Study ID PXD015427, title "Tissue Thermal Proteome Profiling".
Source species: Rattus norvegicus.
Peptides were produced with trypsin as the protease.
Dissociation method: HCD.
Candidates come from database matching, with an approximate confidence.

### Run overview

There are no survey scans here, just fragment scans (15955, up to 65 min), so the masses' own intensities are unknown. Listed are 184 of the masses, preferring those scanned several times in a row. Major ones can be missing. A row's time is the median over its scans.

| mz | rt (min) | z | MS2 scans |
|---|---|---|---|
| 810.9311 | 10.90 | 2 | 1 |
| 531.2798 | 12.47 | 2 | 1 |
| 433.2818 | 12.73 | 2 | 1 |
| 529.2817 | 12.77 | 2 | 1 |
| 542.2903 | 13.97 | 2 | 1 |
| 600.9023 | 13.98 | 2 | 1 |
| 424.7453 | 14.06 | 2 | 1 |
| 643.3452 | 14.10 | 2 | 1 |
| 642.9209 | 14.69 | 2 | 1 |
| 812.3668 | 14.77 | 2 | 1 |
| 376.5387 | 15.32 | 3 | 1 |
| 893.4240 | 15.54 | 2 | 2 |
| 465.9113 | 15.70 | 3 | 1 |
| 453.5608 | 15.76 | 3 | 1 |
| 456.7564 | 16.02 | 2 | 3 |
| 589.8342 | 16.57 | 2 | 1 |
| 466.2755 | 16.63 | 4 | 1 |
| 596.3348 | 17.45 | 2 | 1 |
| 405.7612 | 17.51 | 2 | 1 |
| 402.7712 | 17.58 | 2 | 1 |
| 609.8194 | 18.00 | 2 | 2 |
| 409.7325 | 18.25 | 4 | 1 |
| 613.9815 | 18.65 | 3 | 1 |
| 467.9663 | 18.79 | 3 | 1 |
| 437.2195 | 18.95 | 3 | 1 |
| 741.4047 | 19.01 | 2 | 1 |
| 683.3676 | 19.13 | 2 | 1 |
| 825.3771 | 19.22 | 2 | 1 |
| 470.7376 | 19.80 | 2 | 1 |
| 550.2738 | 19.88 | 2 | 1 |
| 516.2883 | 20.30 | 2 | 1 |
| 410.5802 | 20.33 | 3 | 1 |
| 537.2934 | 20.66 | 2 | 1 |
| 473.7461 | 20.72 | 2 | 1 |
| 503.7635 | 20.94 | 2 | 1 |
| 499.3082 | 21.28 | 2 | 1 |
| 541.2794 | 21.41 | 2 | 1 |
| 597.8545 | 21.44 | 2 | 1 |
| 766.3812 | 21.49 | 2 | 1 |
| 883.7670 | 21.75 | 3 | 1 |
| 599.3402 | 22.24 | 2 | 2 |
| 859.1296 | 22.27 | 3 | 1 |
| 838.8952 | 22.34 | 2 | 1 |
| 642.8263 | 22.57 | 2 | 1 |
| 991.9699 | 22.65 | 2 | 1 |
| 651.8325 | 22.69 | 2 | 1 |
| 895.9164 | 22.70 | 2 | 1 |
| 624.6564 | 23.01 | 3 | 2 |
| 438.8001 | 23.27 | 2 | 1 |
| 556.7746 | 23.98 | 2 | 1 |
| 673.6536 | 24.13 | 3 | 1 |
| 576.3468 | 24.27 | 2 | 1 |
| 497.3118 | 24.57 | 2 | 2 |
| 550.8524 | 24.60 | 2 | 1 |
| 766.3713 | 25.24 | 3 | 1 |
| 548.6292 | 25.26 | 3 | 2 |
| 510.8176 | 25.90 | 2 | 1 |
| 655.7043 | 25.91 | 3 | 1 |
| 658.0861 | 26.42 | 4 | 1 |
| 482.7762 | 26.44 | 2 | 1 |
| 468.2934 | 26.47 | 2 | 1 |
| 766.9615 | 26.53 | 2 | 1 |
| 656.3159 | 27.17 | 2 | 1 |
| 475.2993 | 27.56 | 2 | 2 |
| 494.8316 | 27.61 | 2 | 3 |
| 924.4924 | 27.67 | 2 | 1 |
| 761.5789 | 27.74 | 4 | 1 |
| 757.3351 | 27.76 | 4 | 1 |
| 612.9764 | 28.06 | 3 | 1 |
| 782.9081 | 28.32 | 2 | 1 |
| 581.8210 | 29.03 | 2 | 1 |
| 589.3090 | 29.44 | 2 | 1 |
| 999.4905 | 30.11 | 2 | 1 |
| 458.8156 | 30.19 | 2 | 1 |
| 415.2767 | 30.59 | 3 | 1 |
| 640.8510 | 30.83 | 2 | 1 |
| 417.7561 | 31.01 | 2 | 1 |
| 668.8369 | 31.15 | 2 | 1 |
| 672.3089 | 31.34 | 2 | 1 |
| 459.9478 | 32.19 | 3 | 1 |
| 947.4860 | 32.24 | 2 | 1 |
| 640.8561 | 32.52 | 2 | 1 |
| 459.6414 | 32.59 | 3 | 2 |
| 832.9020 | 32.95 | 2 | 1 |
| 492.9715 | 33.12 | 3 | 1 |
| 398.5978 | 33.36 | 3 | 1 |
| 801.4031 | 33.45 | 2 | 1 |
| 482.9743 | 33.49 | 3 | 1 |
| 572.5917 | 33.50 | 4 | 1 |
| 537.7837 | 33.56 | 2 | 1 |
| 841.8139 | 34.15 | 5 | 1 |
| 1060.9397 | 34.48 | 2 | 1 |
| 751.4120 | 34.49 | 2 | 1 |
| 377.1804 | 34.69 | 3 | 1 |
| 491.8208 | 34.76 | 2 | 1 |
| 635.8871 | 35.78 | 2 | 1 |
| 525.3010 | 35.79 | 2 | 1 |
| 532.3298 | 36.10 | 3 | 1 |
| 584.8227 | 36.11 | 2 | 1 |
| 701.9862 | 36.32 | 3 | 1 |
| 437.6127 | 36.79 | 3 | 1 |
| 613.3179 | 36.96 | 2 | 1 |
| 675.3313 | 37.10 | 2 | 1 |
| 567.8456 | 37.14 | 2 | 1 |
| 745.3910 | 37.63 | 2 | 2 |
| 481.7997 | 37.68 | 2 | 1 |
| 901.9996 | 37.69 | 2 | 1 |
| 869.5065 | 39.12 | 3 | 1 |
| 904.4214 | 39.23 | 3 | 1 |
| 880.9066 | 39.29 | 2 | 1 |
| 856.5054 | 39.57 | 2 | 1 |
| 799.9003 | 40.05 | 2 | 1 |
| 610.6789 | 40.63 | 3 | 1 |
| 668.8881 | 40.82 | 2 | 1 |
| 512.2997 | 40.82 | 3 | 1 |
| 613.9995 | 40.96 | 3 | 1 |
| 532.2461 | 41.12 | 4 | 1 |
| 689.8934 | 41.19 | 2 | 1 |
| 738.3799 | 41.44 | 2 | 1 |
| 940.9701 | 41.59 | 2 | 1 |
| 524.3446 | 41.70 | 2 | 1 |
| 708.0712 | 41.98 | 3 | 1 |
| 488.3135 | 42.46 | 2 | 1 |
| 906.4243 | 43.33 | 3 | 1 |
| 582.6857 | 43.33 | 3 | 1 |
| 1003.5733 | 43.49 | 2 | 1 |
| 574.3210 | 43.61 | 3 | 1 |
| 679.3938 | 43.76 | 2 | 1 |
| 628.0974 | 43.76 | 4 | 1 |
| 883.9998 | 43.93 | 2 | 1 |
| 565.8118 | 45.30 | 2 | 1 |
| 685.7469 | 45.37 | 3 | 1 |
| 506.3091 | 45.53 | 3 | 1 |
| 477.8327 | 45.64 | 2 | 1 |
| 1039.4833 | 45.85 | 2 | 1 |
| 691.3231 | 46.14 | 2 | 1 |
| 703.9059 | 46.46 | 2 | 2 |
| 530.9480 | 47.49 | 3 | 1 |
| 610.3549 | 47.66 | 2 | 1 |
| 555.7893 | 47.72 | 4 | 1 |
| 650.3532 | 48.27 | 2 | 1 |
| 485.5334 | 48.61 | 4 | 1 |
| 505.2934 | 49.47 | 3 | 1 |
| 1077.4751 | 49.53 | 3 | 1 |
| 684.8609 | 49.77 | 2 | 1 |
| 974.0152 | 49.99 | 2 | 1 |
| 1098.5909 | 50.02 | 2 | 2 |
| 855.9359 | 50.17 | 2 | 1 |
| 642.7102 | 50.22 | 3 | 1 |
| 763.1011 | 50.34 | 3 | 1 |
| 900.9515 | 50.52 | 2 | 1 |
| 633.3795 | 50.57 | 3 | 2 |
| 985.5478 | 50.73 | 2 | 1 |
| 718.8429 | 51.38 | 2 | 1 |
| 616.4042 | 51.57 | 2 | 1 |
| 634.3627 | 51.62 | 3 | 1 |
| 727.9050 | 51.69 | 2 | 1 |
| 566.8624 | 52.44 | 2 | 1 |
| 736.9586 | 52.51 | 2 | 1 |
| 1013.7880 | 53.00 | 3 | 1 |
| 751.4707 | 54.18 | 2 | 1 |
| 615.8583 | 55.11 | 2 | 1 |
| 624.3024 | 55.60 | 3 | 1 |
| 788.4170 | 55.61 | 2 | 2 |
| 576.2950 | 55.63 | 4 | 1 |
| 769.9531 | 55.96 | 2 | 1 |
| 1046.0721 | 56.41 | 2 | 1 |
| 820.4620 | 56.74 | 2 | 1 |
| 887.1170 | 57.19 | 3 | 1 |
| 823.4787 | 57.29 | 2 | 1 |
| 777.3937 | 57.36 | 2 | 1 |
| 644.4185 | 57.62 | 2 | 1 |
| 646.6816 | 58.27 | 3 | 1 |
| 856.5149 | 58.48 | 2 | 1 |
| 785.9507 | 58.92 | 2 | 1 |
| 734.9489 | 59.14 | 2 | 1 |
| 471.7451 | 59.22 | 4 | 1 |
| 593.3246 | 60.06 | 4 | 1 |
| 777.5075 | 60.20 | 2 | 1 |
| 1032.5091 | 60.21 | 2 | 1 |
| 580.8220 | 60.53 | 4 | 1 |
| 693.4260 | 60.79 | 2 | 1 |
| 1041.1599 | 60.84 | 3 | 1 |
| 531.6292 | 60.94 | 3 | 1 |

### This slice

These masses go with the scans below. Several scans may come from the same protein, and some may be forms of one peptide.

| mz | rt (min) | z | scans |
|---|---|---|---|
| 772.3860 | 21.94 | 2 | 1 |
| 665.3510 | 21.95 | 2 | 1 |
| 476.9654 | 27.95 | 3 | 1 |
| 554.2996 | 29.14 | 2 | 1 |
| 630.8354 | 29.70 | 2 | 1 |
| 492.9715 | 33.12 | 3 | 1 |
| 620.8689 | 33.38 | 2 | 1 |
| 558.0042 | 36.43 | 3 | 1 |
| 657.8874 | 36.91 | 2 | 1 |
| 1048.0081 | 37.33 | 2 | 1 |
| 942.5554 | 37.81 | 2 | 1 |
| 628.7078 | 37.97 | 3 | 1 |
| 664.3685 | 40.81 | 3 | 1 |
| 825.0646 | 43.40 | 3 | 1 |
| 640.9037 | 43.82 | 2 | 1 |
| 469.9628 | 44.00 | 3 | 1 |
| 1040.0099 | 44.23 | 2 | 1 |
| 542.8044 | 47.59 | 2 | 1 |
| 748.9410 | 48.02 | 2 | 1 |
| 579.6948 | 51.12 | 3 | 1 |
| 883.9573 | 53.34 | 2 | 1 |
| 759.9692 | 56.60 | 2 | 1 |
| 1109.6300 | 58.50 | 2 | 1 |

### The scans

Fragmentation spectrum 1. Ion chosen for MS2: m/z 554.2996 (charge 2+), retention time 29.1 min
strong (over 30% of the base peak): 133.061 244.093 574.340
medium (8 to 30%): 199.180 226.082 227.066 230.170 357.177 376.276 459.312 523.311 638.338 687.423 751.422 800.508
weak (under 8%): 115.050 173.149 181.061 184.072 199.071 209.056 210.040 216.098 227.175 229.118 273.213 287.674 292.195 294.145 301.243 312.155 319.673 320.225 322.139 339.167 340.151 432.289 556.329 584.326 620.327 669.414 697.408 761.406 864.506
Sequence: no peptide assigned

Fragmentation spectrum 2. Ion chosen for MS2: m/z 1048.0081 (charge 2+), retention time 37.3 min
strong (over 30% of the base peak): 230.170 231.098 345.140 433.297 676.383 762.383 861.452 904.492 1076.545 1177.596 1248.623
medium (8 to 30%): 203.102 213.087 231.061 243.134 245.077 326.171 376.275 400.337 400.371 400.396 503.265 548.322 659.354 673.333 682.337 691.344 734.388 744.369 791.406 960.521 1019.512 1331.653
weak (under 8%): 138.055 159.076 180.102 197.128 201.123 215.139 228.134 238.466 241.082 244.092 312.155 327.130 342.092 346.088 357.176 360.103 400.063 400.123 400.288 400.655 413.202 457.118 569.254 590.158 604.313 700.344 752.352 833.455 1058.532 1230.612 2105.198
Sequence: EITENLM(+15.99)ATGDLDQDGK(+229.16) - 0.99
From: Lymphocyte cytosolic protein 1 (Lcp1, A0A8I6G984)
Labelled peaks:
y1 +K(+229.16)	376.275
y2 +G	433.297
y3 +D	548.322
y4 +Q	676.383
y5 +D	791.406
y6 +L	904.492
y7 +D	1019.512
y8 +G	1076.545
y9 +T	1177.596
y10 +A	1248.623
b2 +EI	243.134
b6	700.344
y4-NH3	659.354
y8-H2O	1058.532
y10-H2O	1230.612
y11-CH4SO	1331.653
b3-H2O	326.171
b5-H2O	569.254
b6-H2O	682.337
a2	215.139
int TG	159.076
int TE-CO	203.102
int TE-H2O	213.087
int NL	228.134
int TE	231.098
int EN	244.092
int TEN-H2O	327.130
int TEN	345.140
int ENL	357.176
tag ion	230.170

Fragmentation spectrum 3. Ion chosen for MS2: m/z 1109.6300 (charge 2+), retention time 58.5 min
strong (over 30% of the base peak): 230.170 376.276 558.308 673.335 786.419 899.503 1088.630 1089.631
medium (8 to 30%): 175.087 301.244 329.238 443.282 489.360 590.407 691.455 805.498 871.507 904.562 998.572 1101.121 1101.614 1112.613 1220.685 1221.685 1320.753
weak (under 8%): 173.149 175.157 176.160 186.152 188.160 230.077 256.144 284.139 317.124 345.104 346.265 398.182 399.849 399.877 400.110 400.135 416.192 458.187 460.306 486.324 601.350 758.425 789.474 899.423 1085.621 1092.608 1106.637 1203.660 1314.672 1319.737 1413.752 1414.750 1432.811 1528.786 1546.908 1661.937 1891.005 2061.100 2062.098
Sequence: (+229.16)-VNDDIIVNW(+15.99)VNTTLK(+229.16) - 0.90
From: Lymphocyte cytosolic protein 1 (Lcp1, A0A8I6G984)
Labelled peaks:
y1 +K(+229.16)	376.276
y2 +L	489.360
y3 +T	590.407
y4 +T	691.455
y5 +N	805.498
y6 +V	904.562
y7 +W(+15.99)	1106.637
y8 +N	1220.685
b1 +(+229.16)-V	329.238
b2 +N	443.282
b3 +D	558.308
b4 +D	673.335
b5 +I	786.419
b6 +I	899.503
b7 +V	998.572
b8 +N	1112.613
b10 +W(+15.99)V	1413.752
y7-H2O	1088.630
y8-NH3	1203.660
a1	301.244
a5	758.425
a6	871.507
p-NH3(2+)	1101.121
int ND	230.077
int NW(+15.99)	317.124
int NDD	345.104
int VNW(+15.99)	416.192
int NDDI	458.187
tag ion	230.170
y7-H2O iso1	1089.631
p-NH3(2+) iso1	1101.614
b10 iso1	1414.750

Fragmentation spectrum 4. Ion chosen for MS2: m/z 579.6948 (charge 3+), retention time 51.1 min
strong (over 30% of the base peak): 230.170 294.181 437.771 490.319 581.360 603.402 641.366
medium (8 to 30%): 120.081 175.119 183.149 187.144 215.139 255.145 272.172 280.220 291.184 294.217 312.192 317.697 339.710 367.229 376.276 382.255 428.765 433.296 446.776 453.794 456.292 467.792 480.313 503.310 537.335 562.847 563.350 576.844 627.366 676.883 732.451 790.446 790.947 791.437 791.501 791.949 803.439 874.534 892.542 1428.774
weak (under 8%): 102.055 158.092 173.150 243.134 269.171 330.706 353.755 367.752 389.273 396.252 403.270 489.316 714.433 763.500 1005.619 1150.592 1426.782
Sequence: (+229.16)-HLTPITLELGGK(+229.16) - 0.99
From: Aldehyde dehydrogenase family 3 member B1 (Aldh3b1, Q5XI42)
Labelled peaks:
y1 +K(+229.16)	376.276
y2 +G	433.296
y3 +G	490.319
y4 +L	603.402
y5 +E	732.451
b1 +(+229.16)-H	367.229
b2 +L	480.313
b3 +T	581.360
b3(2+)	291.184
b4(2+) +P	339.710
b5 +I	791.501
b5(2+)	396.252
b6 +T	892.542
b6(2+)	446.776
y5-H2O	714.433
b3-H2O	563.350
b4-H2O(2+)	330.706
b6-H2O	874.534
b6-H2O(2+)	437.771
a5	763.500
int LT-CO	187.144
int LT	215.139
int LE	243.134
int LTP-H2O	294.181
int LTP	312.192
imm. E	102.055
tag ion	230.170

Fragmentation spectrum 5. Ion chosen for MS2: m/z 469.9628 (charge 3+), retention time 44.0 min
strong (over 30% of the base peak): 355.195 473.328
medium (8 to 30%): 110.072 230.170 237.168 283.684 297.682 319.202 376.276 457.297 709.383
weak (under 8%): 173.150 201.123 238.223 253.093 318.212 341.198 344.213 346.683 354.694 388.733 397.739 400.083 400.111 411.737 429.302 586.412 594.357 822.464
Sequence: (+229.16)-NIHDLIPK(+229.16) - 0.99
From: DIS3-like exonuclease 1 (Dis3l, Q5U2P0)
Labelled peaks:
y1 +K(+229.16)	376.276
y2 +P	473.328
y2(2+)	237.168
y3 +I	586.412
b1 +(+229.16)-N	344.213
b2 +I	457.297
b3 +H	594.357
b3(2+)	297.682
b4 +D	709.383
b4(2+)	355.195
b5 +L	822.464
b5(2+)	411.737
b4-NH3(2+)	346.683
a2	429.302
int HD	253.093
imm. H	110.072
tag ion	230.170

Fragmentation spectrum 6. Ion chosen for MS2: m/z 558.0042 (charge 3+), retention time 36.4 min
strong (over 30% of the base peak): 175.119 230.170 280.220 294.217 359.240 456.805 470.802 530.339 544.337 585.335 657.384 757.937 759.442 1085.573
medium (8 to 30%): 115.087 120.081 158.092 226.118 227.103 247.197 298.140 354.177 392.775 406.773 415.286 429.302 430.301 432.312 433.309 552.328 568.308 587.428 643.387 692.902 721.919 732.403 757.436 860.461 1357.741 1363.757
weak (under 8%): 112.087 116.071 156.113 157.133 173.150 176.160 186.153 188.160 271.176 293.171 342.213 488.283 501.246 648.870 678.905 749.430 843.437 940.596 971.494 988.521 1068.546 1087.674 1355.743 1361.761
Sequence: (+229.16)-K(+229.16)PQQFPEALR - 0.99
From: Integrin subunit alpha D (Itgam, A0A0G2K4L8)
Labelled peaks:
y1 +R	175.119
y3 +AL	359.240
y4 +E	488.283
y5 +P	585.335
y5(2+)	293.171
y6 +F	732.403
y7 +Q	860.461
y8 +Q	988.521
y9 +P	1085.573
b1 +(+229.16)-K(+229.16)	587.428
b1(2+)	294.217
b3(2+) +PQ	406.773
b4 +Q	940.596
b4(2+)	470.802
b5 +F	1087.674
b5(2+)	544.337
b7(2+) +PE	657.384
b8(2+) +A	692.902
y1-NH3	158.092
y2-NH3	271.176
y3-NH3	342.213
y5-NH3	568.308
y7-NH3	843.437
y8-NH3	971.494
y9-NH3	1068.546
b7-NH3(2+)	648.870
p-NH3(3+)	552.328
int PQ	226.118
int PE	227.103
int PEA	298.140
int PQQ	354.177
int PQQF	501.246
imm. R-NH3	112.087
imm. F	120.081
tag ion	230.170

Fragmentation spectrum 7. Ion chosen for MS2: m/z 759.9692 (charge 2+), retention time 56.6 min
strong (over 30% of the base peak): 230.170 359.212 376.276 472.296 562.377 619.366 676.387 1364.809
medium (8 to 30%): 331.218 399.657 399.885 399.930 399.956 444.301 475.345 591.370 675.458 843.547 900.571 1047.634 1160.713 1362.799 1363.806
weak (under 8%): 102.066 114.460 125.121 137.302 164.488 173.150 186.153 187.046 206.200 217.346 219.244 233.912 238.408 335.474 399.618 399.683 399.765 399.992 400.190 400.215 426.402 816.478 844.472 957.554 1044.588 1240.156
Sequence: (+229.16)-ELREVTSVK(+229.16) - 0.50 or something unlisted - 0.50
From: Centromere autoantigen F (Cenpf, A6JGV8), if the peptide is right
Labelled peaks:
y1 +K(+229.16)	376.276
y2 +V	475.345
y3 +S	562.377
y7	1047.634
y8 +L	1160.713
b1 +(+229.16)-E	359.212
b2 +L	472.296
b6	957.554
b7 +S	1044.588
a1	331.218
a2	444.301
tag ion	230.170

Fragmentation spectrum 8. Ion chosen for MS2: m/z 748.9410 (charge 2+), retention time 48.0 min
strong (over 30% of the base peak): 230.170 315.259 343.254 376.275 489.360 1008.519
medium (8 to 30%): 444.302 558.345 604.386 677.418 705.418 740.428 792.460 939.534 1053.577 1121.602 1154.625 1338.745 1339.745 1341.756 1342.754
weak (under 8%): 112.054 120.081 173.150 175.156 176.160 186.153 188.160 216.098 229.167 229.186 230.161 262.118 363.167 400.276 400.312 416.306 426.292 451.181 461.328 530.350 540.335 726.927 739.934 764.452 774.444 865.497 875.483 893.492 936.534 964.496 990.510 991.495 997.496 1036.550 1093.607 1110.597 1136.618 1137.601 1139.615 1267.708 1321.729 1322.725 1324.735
Sequence: (+229.16)-ITNFSTDIK(+229.16) - 0.99
From: Lymphocyte cytosolic protein 1 (Lcp1, A0A8I6G984)
Labelled peaks:
y1 +K(+229.16)	376.275
y2 +I	489.360
y3 +D	604.386
y6 +FST	939.534
y7 +N	1053.577
y8 +T	1154.625
b1 +(+229.16)-I	343.254
b2 +T	444.302
b3 +N	558.345
b4 +F	705.418
b6 +ST	893.492
b7 +D	1008.519
b8 +I	1121.602
y7-NH3	1036.550
y8-H2O	1136.618
y8-NH3	1137.601
b2-H2O	426.292
b3-H2O	540.335
b6-H2O	875.483
b7-H2O	990.510
b7-NH3	991.495
a1	315.259
a2	416.306
a3	530.350
a4	677.418
a6	865.497
a8	1093.607
p-H2O(2+)	739.934
p-NH3(2+)	740.428
int TN	216.098
int NF	262.118
int TNF	363.167
int FSTD	451.181
imm. F	120.081
tag ion	230.170

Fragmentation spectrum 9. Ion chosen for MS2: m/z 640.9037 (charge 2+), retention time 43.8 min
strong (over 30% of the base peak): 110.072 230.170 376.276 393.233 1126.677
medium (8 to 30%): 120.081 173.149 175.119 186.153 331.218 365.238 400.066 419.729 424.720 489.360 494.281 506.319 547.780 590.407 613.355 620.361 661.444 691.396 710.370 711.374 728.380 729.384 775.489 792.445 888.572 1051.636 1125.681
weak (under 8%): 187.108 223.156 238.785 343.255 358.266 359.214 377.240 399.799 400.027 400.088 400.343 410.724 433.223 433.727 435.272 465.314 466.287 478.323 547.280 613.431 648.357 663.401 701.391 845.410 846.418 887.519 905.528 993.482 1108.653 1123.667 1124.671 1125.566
Sequence: (+229.16)-YLNATLK(+229.16) - 0.99
From: Activating signal cointegrator 1 complex subunit 3 (Ascc3, F1LPQ2)
Labelled peaks:
y1 +K(+229.16)	376.276
y2 +L	489.360
y3 +T	590.407
y4 +A	661.444
y5 +N	775.489
y6 +L	888.572
b1 +(+229.16)-Y	393.233
b2 +L	506.319
b3 +N	620.361
b4 +A	691.396
b5 +T	792.445
b6 +L	905.528
y1-H2O	358.266
b6-H2O	887.519
a1	365.238
a2	478.323
a4	663.401
tag ion	230.170

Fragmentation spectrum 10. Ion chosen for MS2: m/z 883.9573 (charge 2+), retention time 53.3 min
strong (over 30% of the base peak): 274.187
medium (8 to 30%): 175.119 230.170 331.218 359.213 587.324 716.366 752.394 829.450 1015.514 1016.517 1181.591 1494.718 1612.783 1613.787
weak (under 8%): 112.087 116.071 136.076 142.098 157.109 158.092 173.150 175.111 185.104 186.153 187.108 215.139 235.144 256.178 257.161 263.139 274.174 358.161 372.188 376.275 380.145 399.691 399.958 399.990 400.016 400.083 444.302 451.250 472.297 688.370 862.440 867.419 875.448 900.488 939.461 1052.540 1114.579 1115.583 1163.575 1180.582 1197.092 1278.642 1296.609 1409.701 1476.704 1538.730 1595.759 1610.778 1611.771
Sequence: (+229.16)-EIDELADVYTDVR - 0.99
From: Deoxyribonuclease gamma (Dnase1l3, O89107)
Labelled peaks:
y1 +R	175.119
y2 +V	274.187
y6	752.394
y7 +D	867.419
y10 +ELA	1180.582
b1 +(+229.16)-E	359.213
b2 +I	472.297
b3 +D	587.324
b4 +E	716.366
b5 +L	829.450
b6 +A	900.488
b7 +D	1015.514
b8 +V	1114.579
y1-H2O	157.109
y1-NH3	158.092
y2-H2O	256.178
y2-NH3	257.161
y3-NH3	372.188
a1	331.218
a2	444.302
a4	688.370
p-NH3(2+)	875.448
int VY-CO	235.144
int VY	263.139
int IDE	358.161
int YTD	380.145
imm. R-NH3	112.087
imm. Y	136.076
tag ion	230.170
b7 iso1	1016.517

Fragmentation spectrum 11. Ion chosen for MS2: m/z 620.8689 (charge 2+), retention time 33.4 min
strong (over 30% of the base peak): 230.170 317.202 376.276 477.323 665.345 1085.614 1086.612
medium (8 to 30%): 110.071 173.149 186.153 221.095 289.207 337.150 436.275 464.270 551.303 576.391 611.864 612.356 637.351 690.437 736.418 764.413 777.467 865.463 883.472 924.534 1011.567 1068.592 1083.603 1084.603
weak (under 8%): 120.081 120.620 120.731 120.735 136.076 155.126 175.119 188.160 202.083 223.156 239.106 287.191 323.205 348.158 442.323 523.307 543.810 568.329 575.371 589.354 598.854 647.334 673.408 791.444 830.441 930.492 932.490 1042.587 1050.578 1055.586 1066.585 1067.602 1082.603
Sequence: (+229.16)-SFSNVTK(+229.16) - 0.99
From: Activating signal cointegrator 1 complex subunit 3 (Ascc3, F1LPQ2)
Labelled peaks:
y1 +K(+229.16)	376.276
y2 +T	477.323
y3 +V	576.391
y4 +N	690.437
y5 +S	777.467
y6 +F	924.534
b1 +(+229.16)-S	317.202
b2 +F	464.270
b3 +S	551.303
b4 +N	665.345
b5 +V	764.413
b6 +T	865.463
y4-NH3	673.408
b4-H2O	647.334
a1	289.207
a2	436.275
a3	523.307
a4	637.351
a5	736.418
p-H2O(2+)	611.864
p-NH3(2+)	612.356
int SN	202.083
imm. F	120.081
tag ion	230.170

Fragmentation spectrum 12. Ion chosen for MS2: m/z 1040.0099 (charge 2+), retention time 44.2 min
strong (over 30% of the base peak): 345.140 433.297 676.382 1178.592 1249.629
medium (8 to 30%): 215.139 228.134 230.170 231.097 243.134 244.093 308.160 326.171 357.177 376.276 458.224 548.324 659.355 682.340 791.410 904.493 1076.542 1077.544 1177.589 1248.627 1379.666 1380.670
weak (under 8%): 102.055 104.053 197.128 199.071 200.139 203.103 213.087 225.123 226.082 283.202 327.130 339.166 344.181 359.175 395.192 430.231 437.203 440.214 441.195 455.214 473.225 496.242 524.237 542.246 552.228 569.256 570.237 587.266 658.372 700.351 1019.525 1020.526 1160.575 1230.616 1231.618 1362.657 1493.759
Compared with scan 2, this peptide measures about 16.00 Da lighter. Shared peaks include scan 2's y3, y4, y5, y6, y7, y8, y9 and y10.
Sequence: EITENLMATGDLDQDGK(+229.16) - 0.99
From: Lymphocyte cytosolic protein 1 (Lcp1, A0A8I6G984)
Labelled peaks:
y1 +K(+229.16)	376.276
y2 +G	433.297
y3 +D	548.324
y4 +Q	676.382
y5 +D	791.410
y6 +L	904.493
y7 +D	1019.525
y8 +G	1076.542
y9 +T	1177.589
y10 +A	1248.627
y11 +M	1379.666
b2 +EI	243.134
b3 +T	344.181
b4 +E	473.225
b5 +N	587.266
b6 +L	700.351
y4-H2O	658.372
y4-NH3	659.355
y10-H2O	1230.616
b2-H2O	225.123
b3-H2O	326.171
b4-H2O	455.214
b5-H2O	569.256
b5-NH3	570.237
b6-H2O	682.340
a1	102.055
a2	215.139
int NL-CO	200.139
int TE-CO	203.103
int TE-H2O	213.087
int EN-H2O	226.082
int NL	228.134
int TE	231.097
int EN	244.093
int TEN-H2O	327.130
int ENL-H2O	339.166
int TEN	345.140
int ENL	357.177
int NLM	359.175
int ITEN	458.224
imm. M	104.053
tag ion	230.170
y7 iso1	1020.526
y8 iso1	1077.544
y9 iso1	1178.592
y10-H2O iso1	1231.618
y10 iso1	1249.629

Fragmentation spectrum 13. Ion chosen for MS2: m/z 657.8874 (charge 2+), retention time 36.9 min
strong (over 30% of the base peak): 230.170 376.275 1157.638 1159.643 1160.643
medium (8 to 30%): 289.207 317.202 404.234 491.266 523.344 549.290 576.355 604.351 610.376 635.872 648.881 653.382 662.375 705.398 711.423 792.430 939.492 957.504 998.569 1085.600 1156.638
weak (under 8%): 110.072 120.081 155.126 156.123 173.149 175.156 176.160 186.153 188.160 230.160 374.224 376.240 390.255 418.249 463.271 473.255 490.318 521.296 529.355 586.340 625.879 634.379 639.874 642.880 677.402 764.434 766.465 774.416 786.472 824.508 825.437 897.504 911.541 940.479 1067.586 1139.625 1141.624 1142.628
Sequence: (+229.16)-SSSITSFK(+229.16) - 0.99
From: Lymphocyte cytosolic protein 1 (Lcp1, A0A8I6G984)
Labelled peaks:
y1 +K(+229.16)	376.275
y2 +F	523.344
y3 +S	610.376
y4 +T	711.423
y5 +I	824.508
y6 +S	911.541
y7 +S	998.569
b1 +(+229.16)-S	317.202
b2 +S	404.234
b3 +S	491.266
b4 +I	604.351
b5 +T	705.398
b6 +S	792.430
b7 +F	939.492
b3-H2O	473.255
b4-H2O	586.340
b6-H2O	774.416
a1	289.207
a2	376.240
a3	463.271
a4	576.355
a5	677.402
a6	764.434
p-H2O(2+)	648.881
imm. F	120.081
tag ion	230.170

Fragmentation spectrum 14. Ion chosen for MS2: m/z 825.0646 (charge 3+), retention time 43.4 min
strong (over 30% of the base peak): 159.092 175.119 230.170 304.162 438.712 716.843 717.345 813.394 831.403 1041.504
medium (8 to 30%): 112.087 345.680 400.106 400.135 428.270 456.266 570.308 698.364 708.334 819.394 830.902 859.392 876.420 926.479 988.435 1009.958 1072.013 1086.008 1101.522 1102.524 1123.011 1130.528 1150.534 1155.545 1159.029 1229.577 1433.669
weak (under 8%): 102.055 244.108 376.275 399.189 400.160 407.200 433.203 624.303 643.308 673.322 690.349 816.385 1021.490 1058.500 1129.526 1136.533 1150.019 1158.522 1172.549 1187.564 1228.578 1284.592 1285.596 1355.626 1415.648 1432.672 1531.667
Sequence: (+229.16)-PENQDIDWGALEGETREER - 0.99
From: Lymphocyte cytosolic protein 1 (Lcp1, A0A8I6G984)
Labelled peaks:
y1 +R	175.119
y2 +E	304.162
y3 +E	433.203
y5 +TR	690.349
y5(2+)	345.680
y6 +E	819.394
y7 +G	876.420
y7(2+)	438.712
y12	1432.672
y12(2+)	716.843
y14(2+) +ID	830.902
b2 +(+229.16)-PE	456.266
b3 +N	570.308
b4 +Q	698.364
b5 +D	813.394
b6 +I	926.479
b7 +D	1041.504
b9 +WG	1284.592
y5-NH3	673.322
y7-NH3	859.392
y8-NH3	988.435
y9-NH3	1101.522
y10-NH3	1172.549
y11-H2O	1228.578
y11-NH3	1229.577
y12-NH3	1415.648
y12-NH3(2+)	708.334
a2	428.270
int WG	244.108
imm. E	102.055
imm. R-NH3	112.087
imm. W	159.092
tag ion	230.170
y12(2+) iso1	717.345
y9-NH3 iso1	1102.524
b9 iso1	1285.596
y12 iso1	1433.669

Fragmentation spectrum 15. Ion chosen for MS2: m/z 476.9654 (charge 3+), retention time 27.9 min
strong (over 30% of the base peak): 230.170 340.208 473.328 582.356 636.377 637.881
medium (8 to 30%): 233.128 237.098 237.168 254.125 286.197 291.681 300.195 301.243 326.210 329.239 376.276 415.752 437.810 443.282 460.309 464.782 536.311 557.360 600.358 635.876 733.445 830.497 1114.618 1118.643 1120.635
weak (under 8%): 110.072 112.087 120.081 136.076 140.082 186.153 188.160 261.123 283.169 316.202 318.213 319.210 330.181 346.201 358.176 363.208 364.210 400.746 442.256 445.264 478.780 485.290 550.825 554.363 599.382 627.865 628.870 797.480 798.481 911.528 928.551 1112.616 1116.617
Sequence: (+229.16)-VNRPPYPK(+229.16) - 0.90
From: Lymphocyte cytosolic protein 1 (Lcp1, A0A8I6G984)
Labelled peaks:
y1 +K(+229.16)	376.276
y2 +P	473.328
y2(2+)	237.168
y4 +PY	733.445
y5 +P	830.497
y5(2+)	415.752
y7(2+) +NR	550.825
b1 +(+229.16)-V	329.239
b2 +N	443.282
b3 +R	599.382
b3(2+)	300.195
b6(2+) +PPY	478.780
y6-NH3(2+)	485.290
b3-NH3	582.356
b3-NH3(2+)	291.681
b4-NH3(2+)	340.208
a1	301.243
int PY-CO	233.128
int PY	261.123
int PPY	358.176
imm. R-NH3	112.087
imm. Y	136.076
tag ion	230.170

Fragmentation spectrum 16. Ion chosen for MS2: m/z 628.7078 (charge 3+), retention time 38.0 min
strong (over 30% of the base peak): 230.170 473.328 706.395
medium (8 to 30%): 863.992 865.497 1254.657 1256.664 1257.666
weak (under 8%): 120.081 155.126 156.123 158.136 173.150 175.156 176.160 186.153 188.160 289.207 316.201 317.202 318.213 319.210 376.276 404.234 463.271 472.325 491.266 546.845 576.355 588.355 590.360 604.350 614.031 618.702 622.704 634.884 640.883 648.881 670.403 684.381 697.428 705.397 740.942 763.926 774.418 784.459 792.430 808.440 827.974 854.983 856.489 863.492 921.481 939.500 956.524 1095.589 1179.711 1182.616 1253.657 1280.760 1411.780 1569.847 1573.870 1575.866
Relative to scan 13, this peptide measures about 569.34 Da heavier. Recurring here: scan 13's b1, b2, b3, b4, b5, b6, b7 and y1. Moved by the same mass: scan 13's y3 to 1179.711 (y6 here), y4 to 1280.760 (y7 here).
Sequence: (+229.16)-SSSITSFK(+229.16)DPK(+229.16) - 0.99
From: Lymphocyte cytosolic protein 1 (Lcp1, A0A8I6G984)
Labelled peaks:
y1 +K(+229.16)	376.276
y2 +P	473.328
y3 +D	588.355
y5(2+) +FK(+229.16)	546.845
y6 +S	1179.711
y6(2+)	590.360
y7 +T	1280.760
y7(2+)	640.883
y8(2+) +I	697.428
y9(2+) +S	740.942
y10(2+) +S	784.459
b1 +(+229.16)-S	317.202
b2 +S	404.234
b3 +S	491.266
b4 +I	604.350
b5 +T	705.397
b6 +S	792.430
b7 +F	939.500
b8(2+) +K(+229.16)	648.881
b9 +D	1411.780
b9(2+)	706.395
b6-H2O	774.418
b7-H2O	921.481
a1	289.207
a3	463.271
a4	576.355
p-H2O(3+)	622.704
imm. F	120.081
tag ion	230.170

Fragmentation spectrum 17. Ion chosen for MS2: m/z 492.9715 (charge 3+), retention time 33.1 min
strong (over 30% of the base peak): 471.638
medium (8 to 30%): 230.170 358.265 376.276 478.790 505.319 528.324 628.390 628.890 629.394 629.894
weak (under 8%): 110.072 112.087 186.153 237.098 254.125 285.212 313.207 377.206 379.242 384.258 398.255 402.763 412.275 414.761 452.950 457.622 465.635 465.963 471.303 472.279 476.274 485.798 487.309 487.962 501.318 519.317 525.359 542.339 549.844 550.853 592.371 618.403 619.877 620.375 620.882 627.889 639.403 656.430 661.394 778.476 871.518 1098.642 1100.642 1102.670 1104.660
Sequence: (+229.16)-M(+15.99)VINRLEK(+229.16) - 0.90
From: T-complex protein 1 subunit theta (Cct8, D4ACB8)
Labelled peaks:
y1 +K(+229.16)	376.276
y2 +E	505.319
y3 +L	618.403
y6(2+) +INR	501.318
y7(2+) +V	550.853
b1 +(+229.16)-M(+15.99)	377.206
b2 +V	476.274
y1-H2O	358.265
y2-H2O	487.309
y4-NH3(2+)	379.242
y5-NH3	871.518
y7-NH3(2+)	542.339
b2-CH4SO	412.275
b3-CH4SO	525.359
b4-CH4SO	639.403
p-CH4SO(3+)	471.638
imm. R-NH3	112.087
tag ion	230.170

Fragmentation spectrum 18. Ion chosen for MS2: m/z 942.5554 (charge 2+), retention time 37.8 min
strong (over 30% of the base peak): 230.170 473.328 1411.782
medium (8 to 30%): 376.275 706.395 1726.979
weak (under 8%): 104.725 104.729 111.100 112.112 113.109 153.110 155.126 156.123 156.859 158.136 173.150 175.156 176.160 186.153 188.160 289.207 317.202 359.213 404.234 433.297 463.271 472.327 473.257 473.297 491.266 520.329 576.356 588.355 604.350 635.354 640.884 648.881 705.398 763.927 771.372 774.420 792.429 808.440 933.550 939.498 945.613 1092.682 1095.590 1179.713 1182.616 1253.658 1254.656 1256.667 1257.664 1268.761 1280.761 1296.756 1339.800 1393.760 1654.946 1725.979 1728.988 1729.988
The same neutral mass as scan 16, at another charge and at about the same time. Recurring here: scan 16's b9, b9(2+), y1, y2, y3, y6, y7 and y7(2+).
Sequence: (+229.16)-SSSITSFK(+229.16)DPK(+229.16) - 0.99
From: Lymphocyte cytosolic protein 1 (Lcp1, A0A8I6G984)
Labelled peaks:
y1 +K(+229.16)	376.275
y2 +P	473.328
y3 +D	588.355
y4 +K(+229.16)	945.613
y5 +F	1092.682
y6 +S	1179.713
y7 +T	1280.761
y7(2+)	640.884
b1 +(+229.16)-S	317.202
b2 +S	404.234
b3 +S	491.266
b4 +I	604.350
b5 +T	705.398
b6 +S	792.429
b7 +F	939.498
b8 +K(+229.16)	1296.756
b8(2+)	648.881
b9 +D	1411.782
b9(2+)	706.395
b3-H2O	473.257
b6-H2O	774.420
b9-H2O	1393.760
a1	289.207
a3	463.271
a4	576.356
a8	1268.761
p-H2O(2+)	933.550
tag ion	230.170

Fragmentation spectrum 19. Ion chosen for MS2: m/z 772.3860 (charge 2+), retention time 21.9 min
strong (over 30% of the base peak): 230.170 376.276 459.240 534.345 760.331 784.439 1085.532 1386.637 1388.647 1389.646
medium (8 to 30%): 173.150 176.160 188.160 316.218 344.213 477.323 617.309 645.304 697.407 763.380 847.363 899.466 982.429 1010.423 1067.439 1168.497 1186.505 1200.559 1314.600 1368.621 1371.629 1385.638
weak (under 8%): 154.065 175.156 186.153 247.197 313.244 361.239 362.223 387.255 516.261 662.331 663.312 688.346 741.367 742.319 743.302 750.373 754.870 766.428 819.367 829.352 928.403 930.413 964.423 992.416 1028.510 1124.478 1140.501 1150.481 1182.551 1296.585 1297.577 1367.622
Sequence: (+229.16)-NDGEDSYGTK(+229.16) - 0.99
From: Integrin subunit alpha D (Itgam, A0A0G2K4L8)
Labelled peaks:
y1 +K(+229.16)	376.276
y2 +T	477.323
y3 +G	534.345
y4 +Y	697.407
y5 +S	784.439
y6 +D	899.466
y7 +E	1028.510
y8 +G	1085.532
y9 +D	1200.559
b1 +(+229.16)-N	344.213
b2 +D	459.240
b3 +G	516.261
b4 +E	645.304
b5 +D	760.331
b6 +S	847.363
b7 +Y	1010.423
b8 +G	1067.439
b9 +T	1168.497
y5-H2O	766.428
y9-H2O	1182.551
b5-H2O	742.319
b5-NH3	743.302
b6-H2O	829.352
b7-H2O	992.416
b9-H2O	1150.481
a1	316.218
a4	617.309
a6	819.367
a7	982.429
a9	1140.501
p-H2O(2+)	763.380
tag ion	230.170

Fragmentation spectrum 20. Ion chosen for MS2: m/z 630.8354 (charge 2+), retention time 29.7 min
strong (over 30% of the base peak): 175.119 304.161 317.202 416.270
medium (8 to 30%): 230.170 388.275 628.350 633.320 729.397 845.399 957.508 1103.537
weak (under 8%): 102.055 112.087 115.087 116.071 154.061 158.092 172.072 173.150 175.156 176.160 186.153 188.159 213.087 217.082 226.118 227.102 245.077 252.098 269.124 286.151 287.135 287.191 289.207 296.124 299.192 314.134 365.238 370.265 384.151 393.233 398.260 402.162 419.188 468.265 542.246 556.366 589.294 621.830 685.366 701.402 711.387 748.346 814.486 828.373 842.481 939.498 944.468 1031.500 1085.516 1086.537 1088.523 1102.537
Sequence: (+229.16)-SVPDTIDER - 0.99
From: Lymphocyte cytosolic protein 1 (Lcp1, A0A8I6G984)
Labelled peaks:
y1 +R	175.119
y2 +E	304.161
y3 +D	419.188
y5 +TI	633.320
y6 +D	748.346
y7 +P	845.399
y8 +V	944.468
b1 +(+229.16)-S	317.202
b2 +V	416.270
b4 +PD	628.350
b5 +T	729.397
b6 +I	842.481
b7 +D	957.508
y1-NH3	158.092
y2-H2O	286.151
y2-NH3	287.135
y3-NH3	402.162
y7-NH3	828.373
b2-H2O	398.260
b5-H2O	711.387
b7-H2O	939.498
a1	289.207
a2	388.275
a5	701.402
a6	814.486
p-H2O(2+)	621.830
int PD	213.087
int DT	217.082
int DE	245.077
int PDT-H2O	296.124
int PDT	314.134
int PDTID	542.246
imm. E	102.055
imm. R-NH3	112.087
tag ion	230.170

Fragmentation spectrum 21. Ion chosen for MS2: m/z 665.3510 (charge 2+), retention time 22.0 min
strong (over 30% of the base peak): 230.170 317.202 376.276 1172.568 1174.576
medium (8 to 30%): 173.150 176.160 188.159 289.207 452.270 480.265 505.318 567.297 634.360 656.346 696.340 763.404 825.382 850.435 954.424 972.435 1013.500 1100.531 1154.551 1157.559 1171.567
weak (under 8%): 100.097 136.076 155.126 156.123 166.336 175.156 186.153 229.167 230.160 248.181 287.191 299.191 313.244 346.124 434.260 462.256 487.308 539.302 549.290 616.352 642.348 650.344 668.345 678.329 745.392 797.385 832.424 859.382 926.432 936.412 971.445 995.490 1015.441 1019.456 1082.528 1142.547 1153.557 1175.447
Sequence: (+229.16)-SYSEEEK(+229.16) - 0.99
From: Lymphocyte cytosolic protein 1 (Lcp1, A0A8I6G984)
Labelled peaks:
y1 +K(+229.16)	376.276
y2 +E	505.318
y3 +E	634.360
y4 +E	763.404
y5 +S	850.435
y6 +Y	1013.500
b1 +(+229.16)-S	317.202
b2 +Y	480.265
b3 +S	567.297
b4 +E	696.340
b5 +E	825.382
b6 +E	954.424
y2-H2O	487.308
y3-H2O	616.352
y4-H2O	745.392
y5-H2O	832.424
y6-H2O	995.490
b2-H2O	462.256
b3-H2O	549.290
b4-H2O	678.329
b6-H2O	936.412
a1	289.207
a2	452.270
a3	539.302
a4	668.345
a5	797.385
a6	926.432
p-H2O(2+)	656.346
int SEE	346.124
imm. Y	136.076
tag ion	230.170

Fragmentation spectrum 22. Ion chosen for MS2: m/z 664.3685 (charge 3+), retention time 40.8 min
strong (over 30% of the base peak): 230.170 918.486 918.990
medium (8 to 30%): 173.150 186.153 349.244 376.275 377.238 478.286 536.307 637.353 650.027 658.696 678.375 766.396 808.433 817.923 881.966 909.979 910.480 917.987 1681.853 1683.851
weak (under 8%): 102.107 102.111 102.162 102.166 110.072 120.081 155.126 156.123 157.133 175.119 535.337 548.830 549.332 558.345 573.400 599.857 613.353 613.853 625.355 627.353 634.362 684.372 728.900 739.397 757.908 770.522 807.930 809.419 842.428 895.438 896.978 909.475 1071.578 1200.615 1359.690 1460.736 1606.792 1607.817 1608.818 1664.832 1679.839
Sequence: (+229.16)-FTFNK(+229.16)EETC(+57.02)K(+229.16) - 0.99
From: Transmembrane 9 superfamily member 2 (Tm9sf2, Q66HG5)
Labelled peaks:
y1 +K(+229.16)	376.275
y2 +C(+57.02)	536.307
y3 +T	637.353
y4 +E	766.396
y5 +E	895.438
y9(2+)	807.930
b1 +(+229.16)-F	377.238
b2 +T	478.286
b3 +F	625.355
b4 +N	739.397
b5(2+) +K(+229.16)	548.830
b6(2+) +E	613.353
a1	349.244
p-NH3(3+)	658.696
imm. F	120.081
tag ion	230.170
b5(2+) iso1	549.332
b6(2+) iso1	613.853

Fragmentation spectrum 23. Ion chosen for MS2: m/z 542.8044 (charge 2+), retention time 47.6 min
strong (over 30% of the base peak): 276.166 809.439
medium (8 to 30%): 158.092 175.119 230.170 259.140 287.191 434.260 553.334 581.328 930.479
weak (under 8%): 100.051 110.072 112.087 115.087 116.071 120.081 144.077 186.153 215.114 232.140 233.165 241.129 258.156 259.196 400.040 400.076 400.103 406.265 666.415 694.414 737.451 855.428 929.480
Sequence: (+229.16)-GFFIDTR - 0.99
From: DIS3-like exonuclease 1 (Dis3l, Q5U2P0)
Labelled peaks:
y1 +R	175.119
y2 +T	276.166
b1 +(+229.16)-G	287.191
b2 +F	434.260
b3 +F	581.328
b4 +I	694.414
b5 +D	809.439
y1-NH3	158.092
y2-H2O	258.156
y2-NH3	259.140
a1	259.196
a2	406.265
a3	553.334
a4	666.415
imm. R-NH3	112.087
imm. F	120.081
tag ion	230.170

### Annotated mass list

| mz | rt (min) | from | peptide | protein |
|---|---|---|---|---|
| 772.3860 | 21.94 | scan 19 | (+229.16)-NDGEDSYGTK(+229.16) | Itgam |
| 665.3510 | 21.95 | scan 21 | (+229.16)-SYSEEEK(+229.16) | Lcp1 |
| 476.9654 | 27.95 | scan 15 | (+229.16)-VNRPPYPK(+229.16) | Lcp1 |
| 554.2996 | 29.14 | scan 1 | no label | - |
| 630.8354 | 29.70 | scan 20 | (+229.16)-SVPDTIDER | Lcp1 |
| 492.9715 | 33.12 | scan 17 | (+229.16)-M(+15.99)VINRLEK(+229.16) | Cct8 |
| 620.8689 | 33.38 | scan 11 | (+229.16)-SFSNVTK(+229.16) | Ascc3 |
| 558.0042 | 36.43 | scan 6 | (+229.16)-K(+229.16)PQQFPEALR | Itgam |
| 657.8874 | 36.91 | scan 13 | (+229.16)-SSSITSFK(+229.16) | Lcp1 |
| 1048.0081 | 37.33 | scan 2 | EITENLM(+15.99)ATGDLDQDGK(+229.16) | Lcp1 |
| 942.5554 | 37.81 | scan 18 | (+229.16)-SSSITSFK(+229.16)DPK(+229.16) | Lcp1 |
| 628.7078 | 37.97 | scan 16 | (+229.16)-SSSITSFK(+229.16)DPK(+229.16) | Lcp1 |
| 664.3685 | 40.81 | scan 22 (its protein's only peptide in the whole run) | (+229.16)-FTFNK(+229.16)EETC(+57.02)K(+229.16) | Tm9sf2 (rests on one peptide) |
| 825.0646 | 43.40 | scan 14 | (+229.16)-PENQDIDWGALEGETREER | Lcp1 |
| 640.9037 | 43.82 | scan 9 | (+229.16)-YLNATLK(+229.16) | Ascc3 |
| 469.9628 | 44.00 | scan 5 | (+229.16)-NIHDLIPK(+229.16) | Dis3l |
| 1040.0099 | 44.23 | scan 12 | EITENLMATGDLDQDGK(+229.16) | Lcp1 |
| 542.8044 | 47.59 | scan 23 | (+229.16)-GFFIDTR | Dis3l |
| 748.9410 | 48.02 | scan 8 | (+229.16)-ITNFSTDIK(+229.16) | Lcp1 |
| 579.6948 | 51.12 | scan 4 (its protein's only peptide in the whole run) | (+229.16)-HLTPITLELGGK(+229.16) | Aldh3b1 (rests on one peptide) |
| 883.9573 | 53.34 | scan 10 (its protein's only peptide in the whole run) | (+229.16)-EIDELADVYTDVR | Dnase1l3 (rests on one peptide) |
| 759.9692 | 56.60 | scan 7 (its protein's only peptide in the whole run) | (+229.16)-ELREVTSVK(+229.16) (uncertain) | Cenpf, if the peptide is right (rests on one peptide) |
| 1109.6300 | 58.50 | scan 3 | (+229.16)-VNDDIIVNW(+15.99)VNTTLK(+229.16) | Lcp1 |

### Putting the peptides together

- Scans 2, 3, 8, 12, 13, 14, 15, 16, 18, 20 and 21: 9 peptides of Lymphocyte cytosolic protein 1 (Lcp1, A0A8I6G984). These scans cover residues 144-160, 209-215, 262-270, 378-386, 472-490, 534-541, 608-622 and 627-637 of its 719 residues.
- Scans 5 and 23: 2 peptides of DIS3-like exonuclease 1 (Dis3l, Q5U2P0). These scans cover residues 665-672 and 728-734 of its 1054 residues.
- Scans 6 and 19: 2 peptides of Integrin subunit alpha D (Itgam, A0A0G2K4L8). These scans cover residues 133-142 and 809-818 of its 1152 residues.
- Scans 9 and 11: 2 peptides of Activating signal cointegrator 1 complex subunit 3 (Ascc3, F1LPQ2). These scans cover residues 12-18 and 230-236 of its 2197 residues.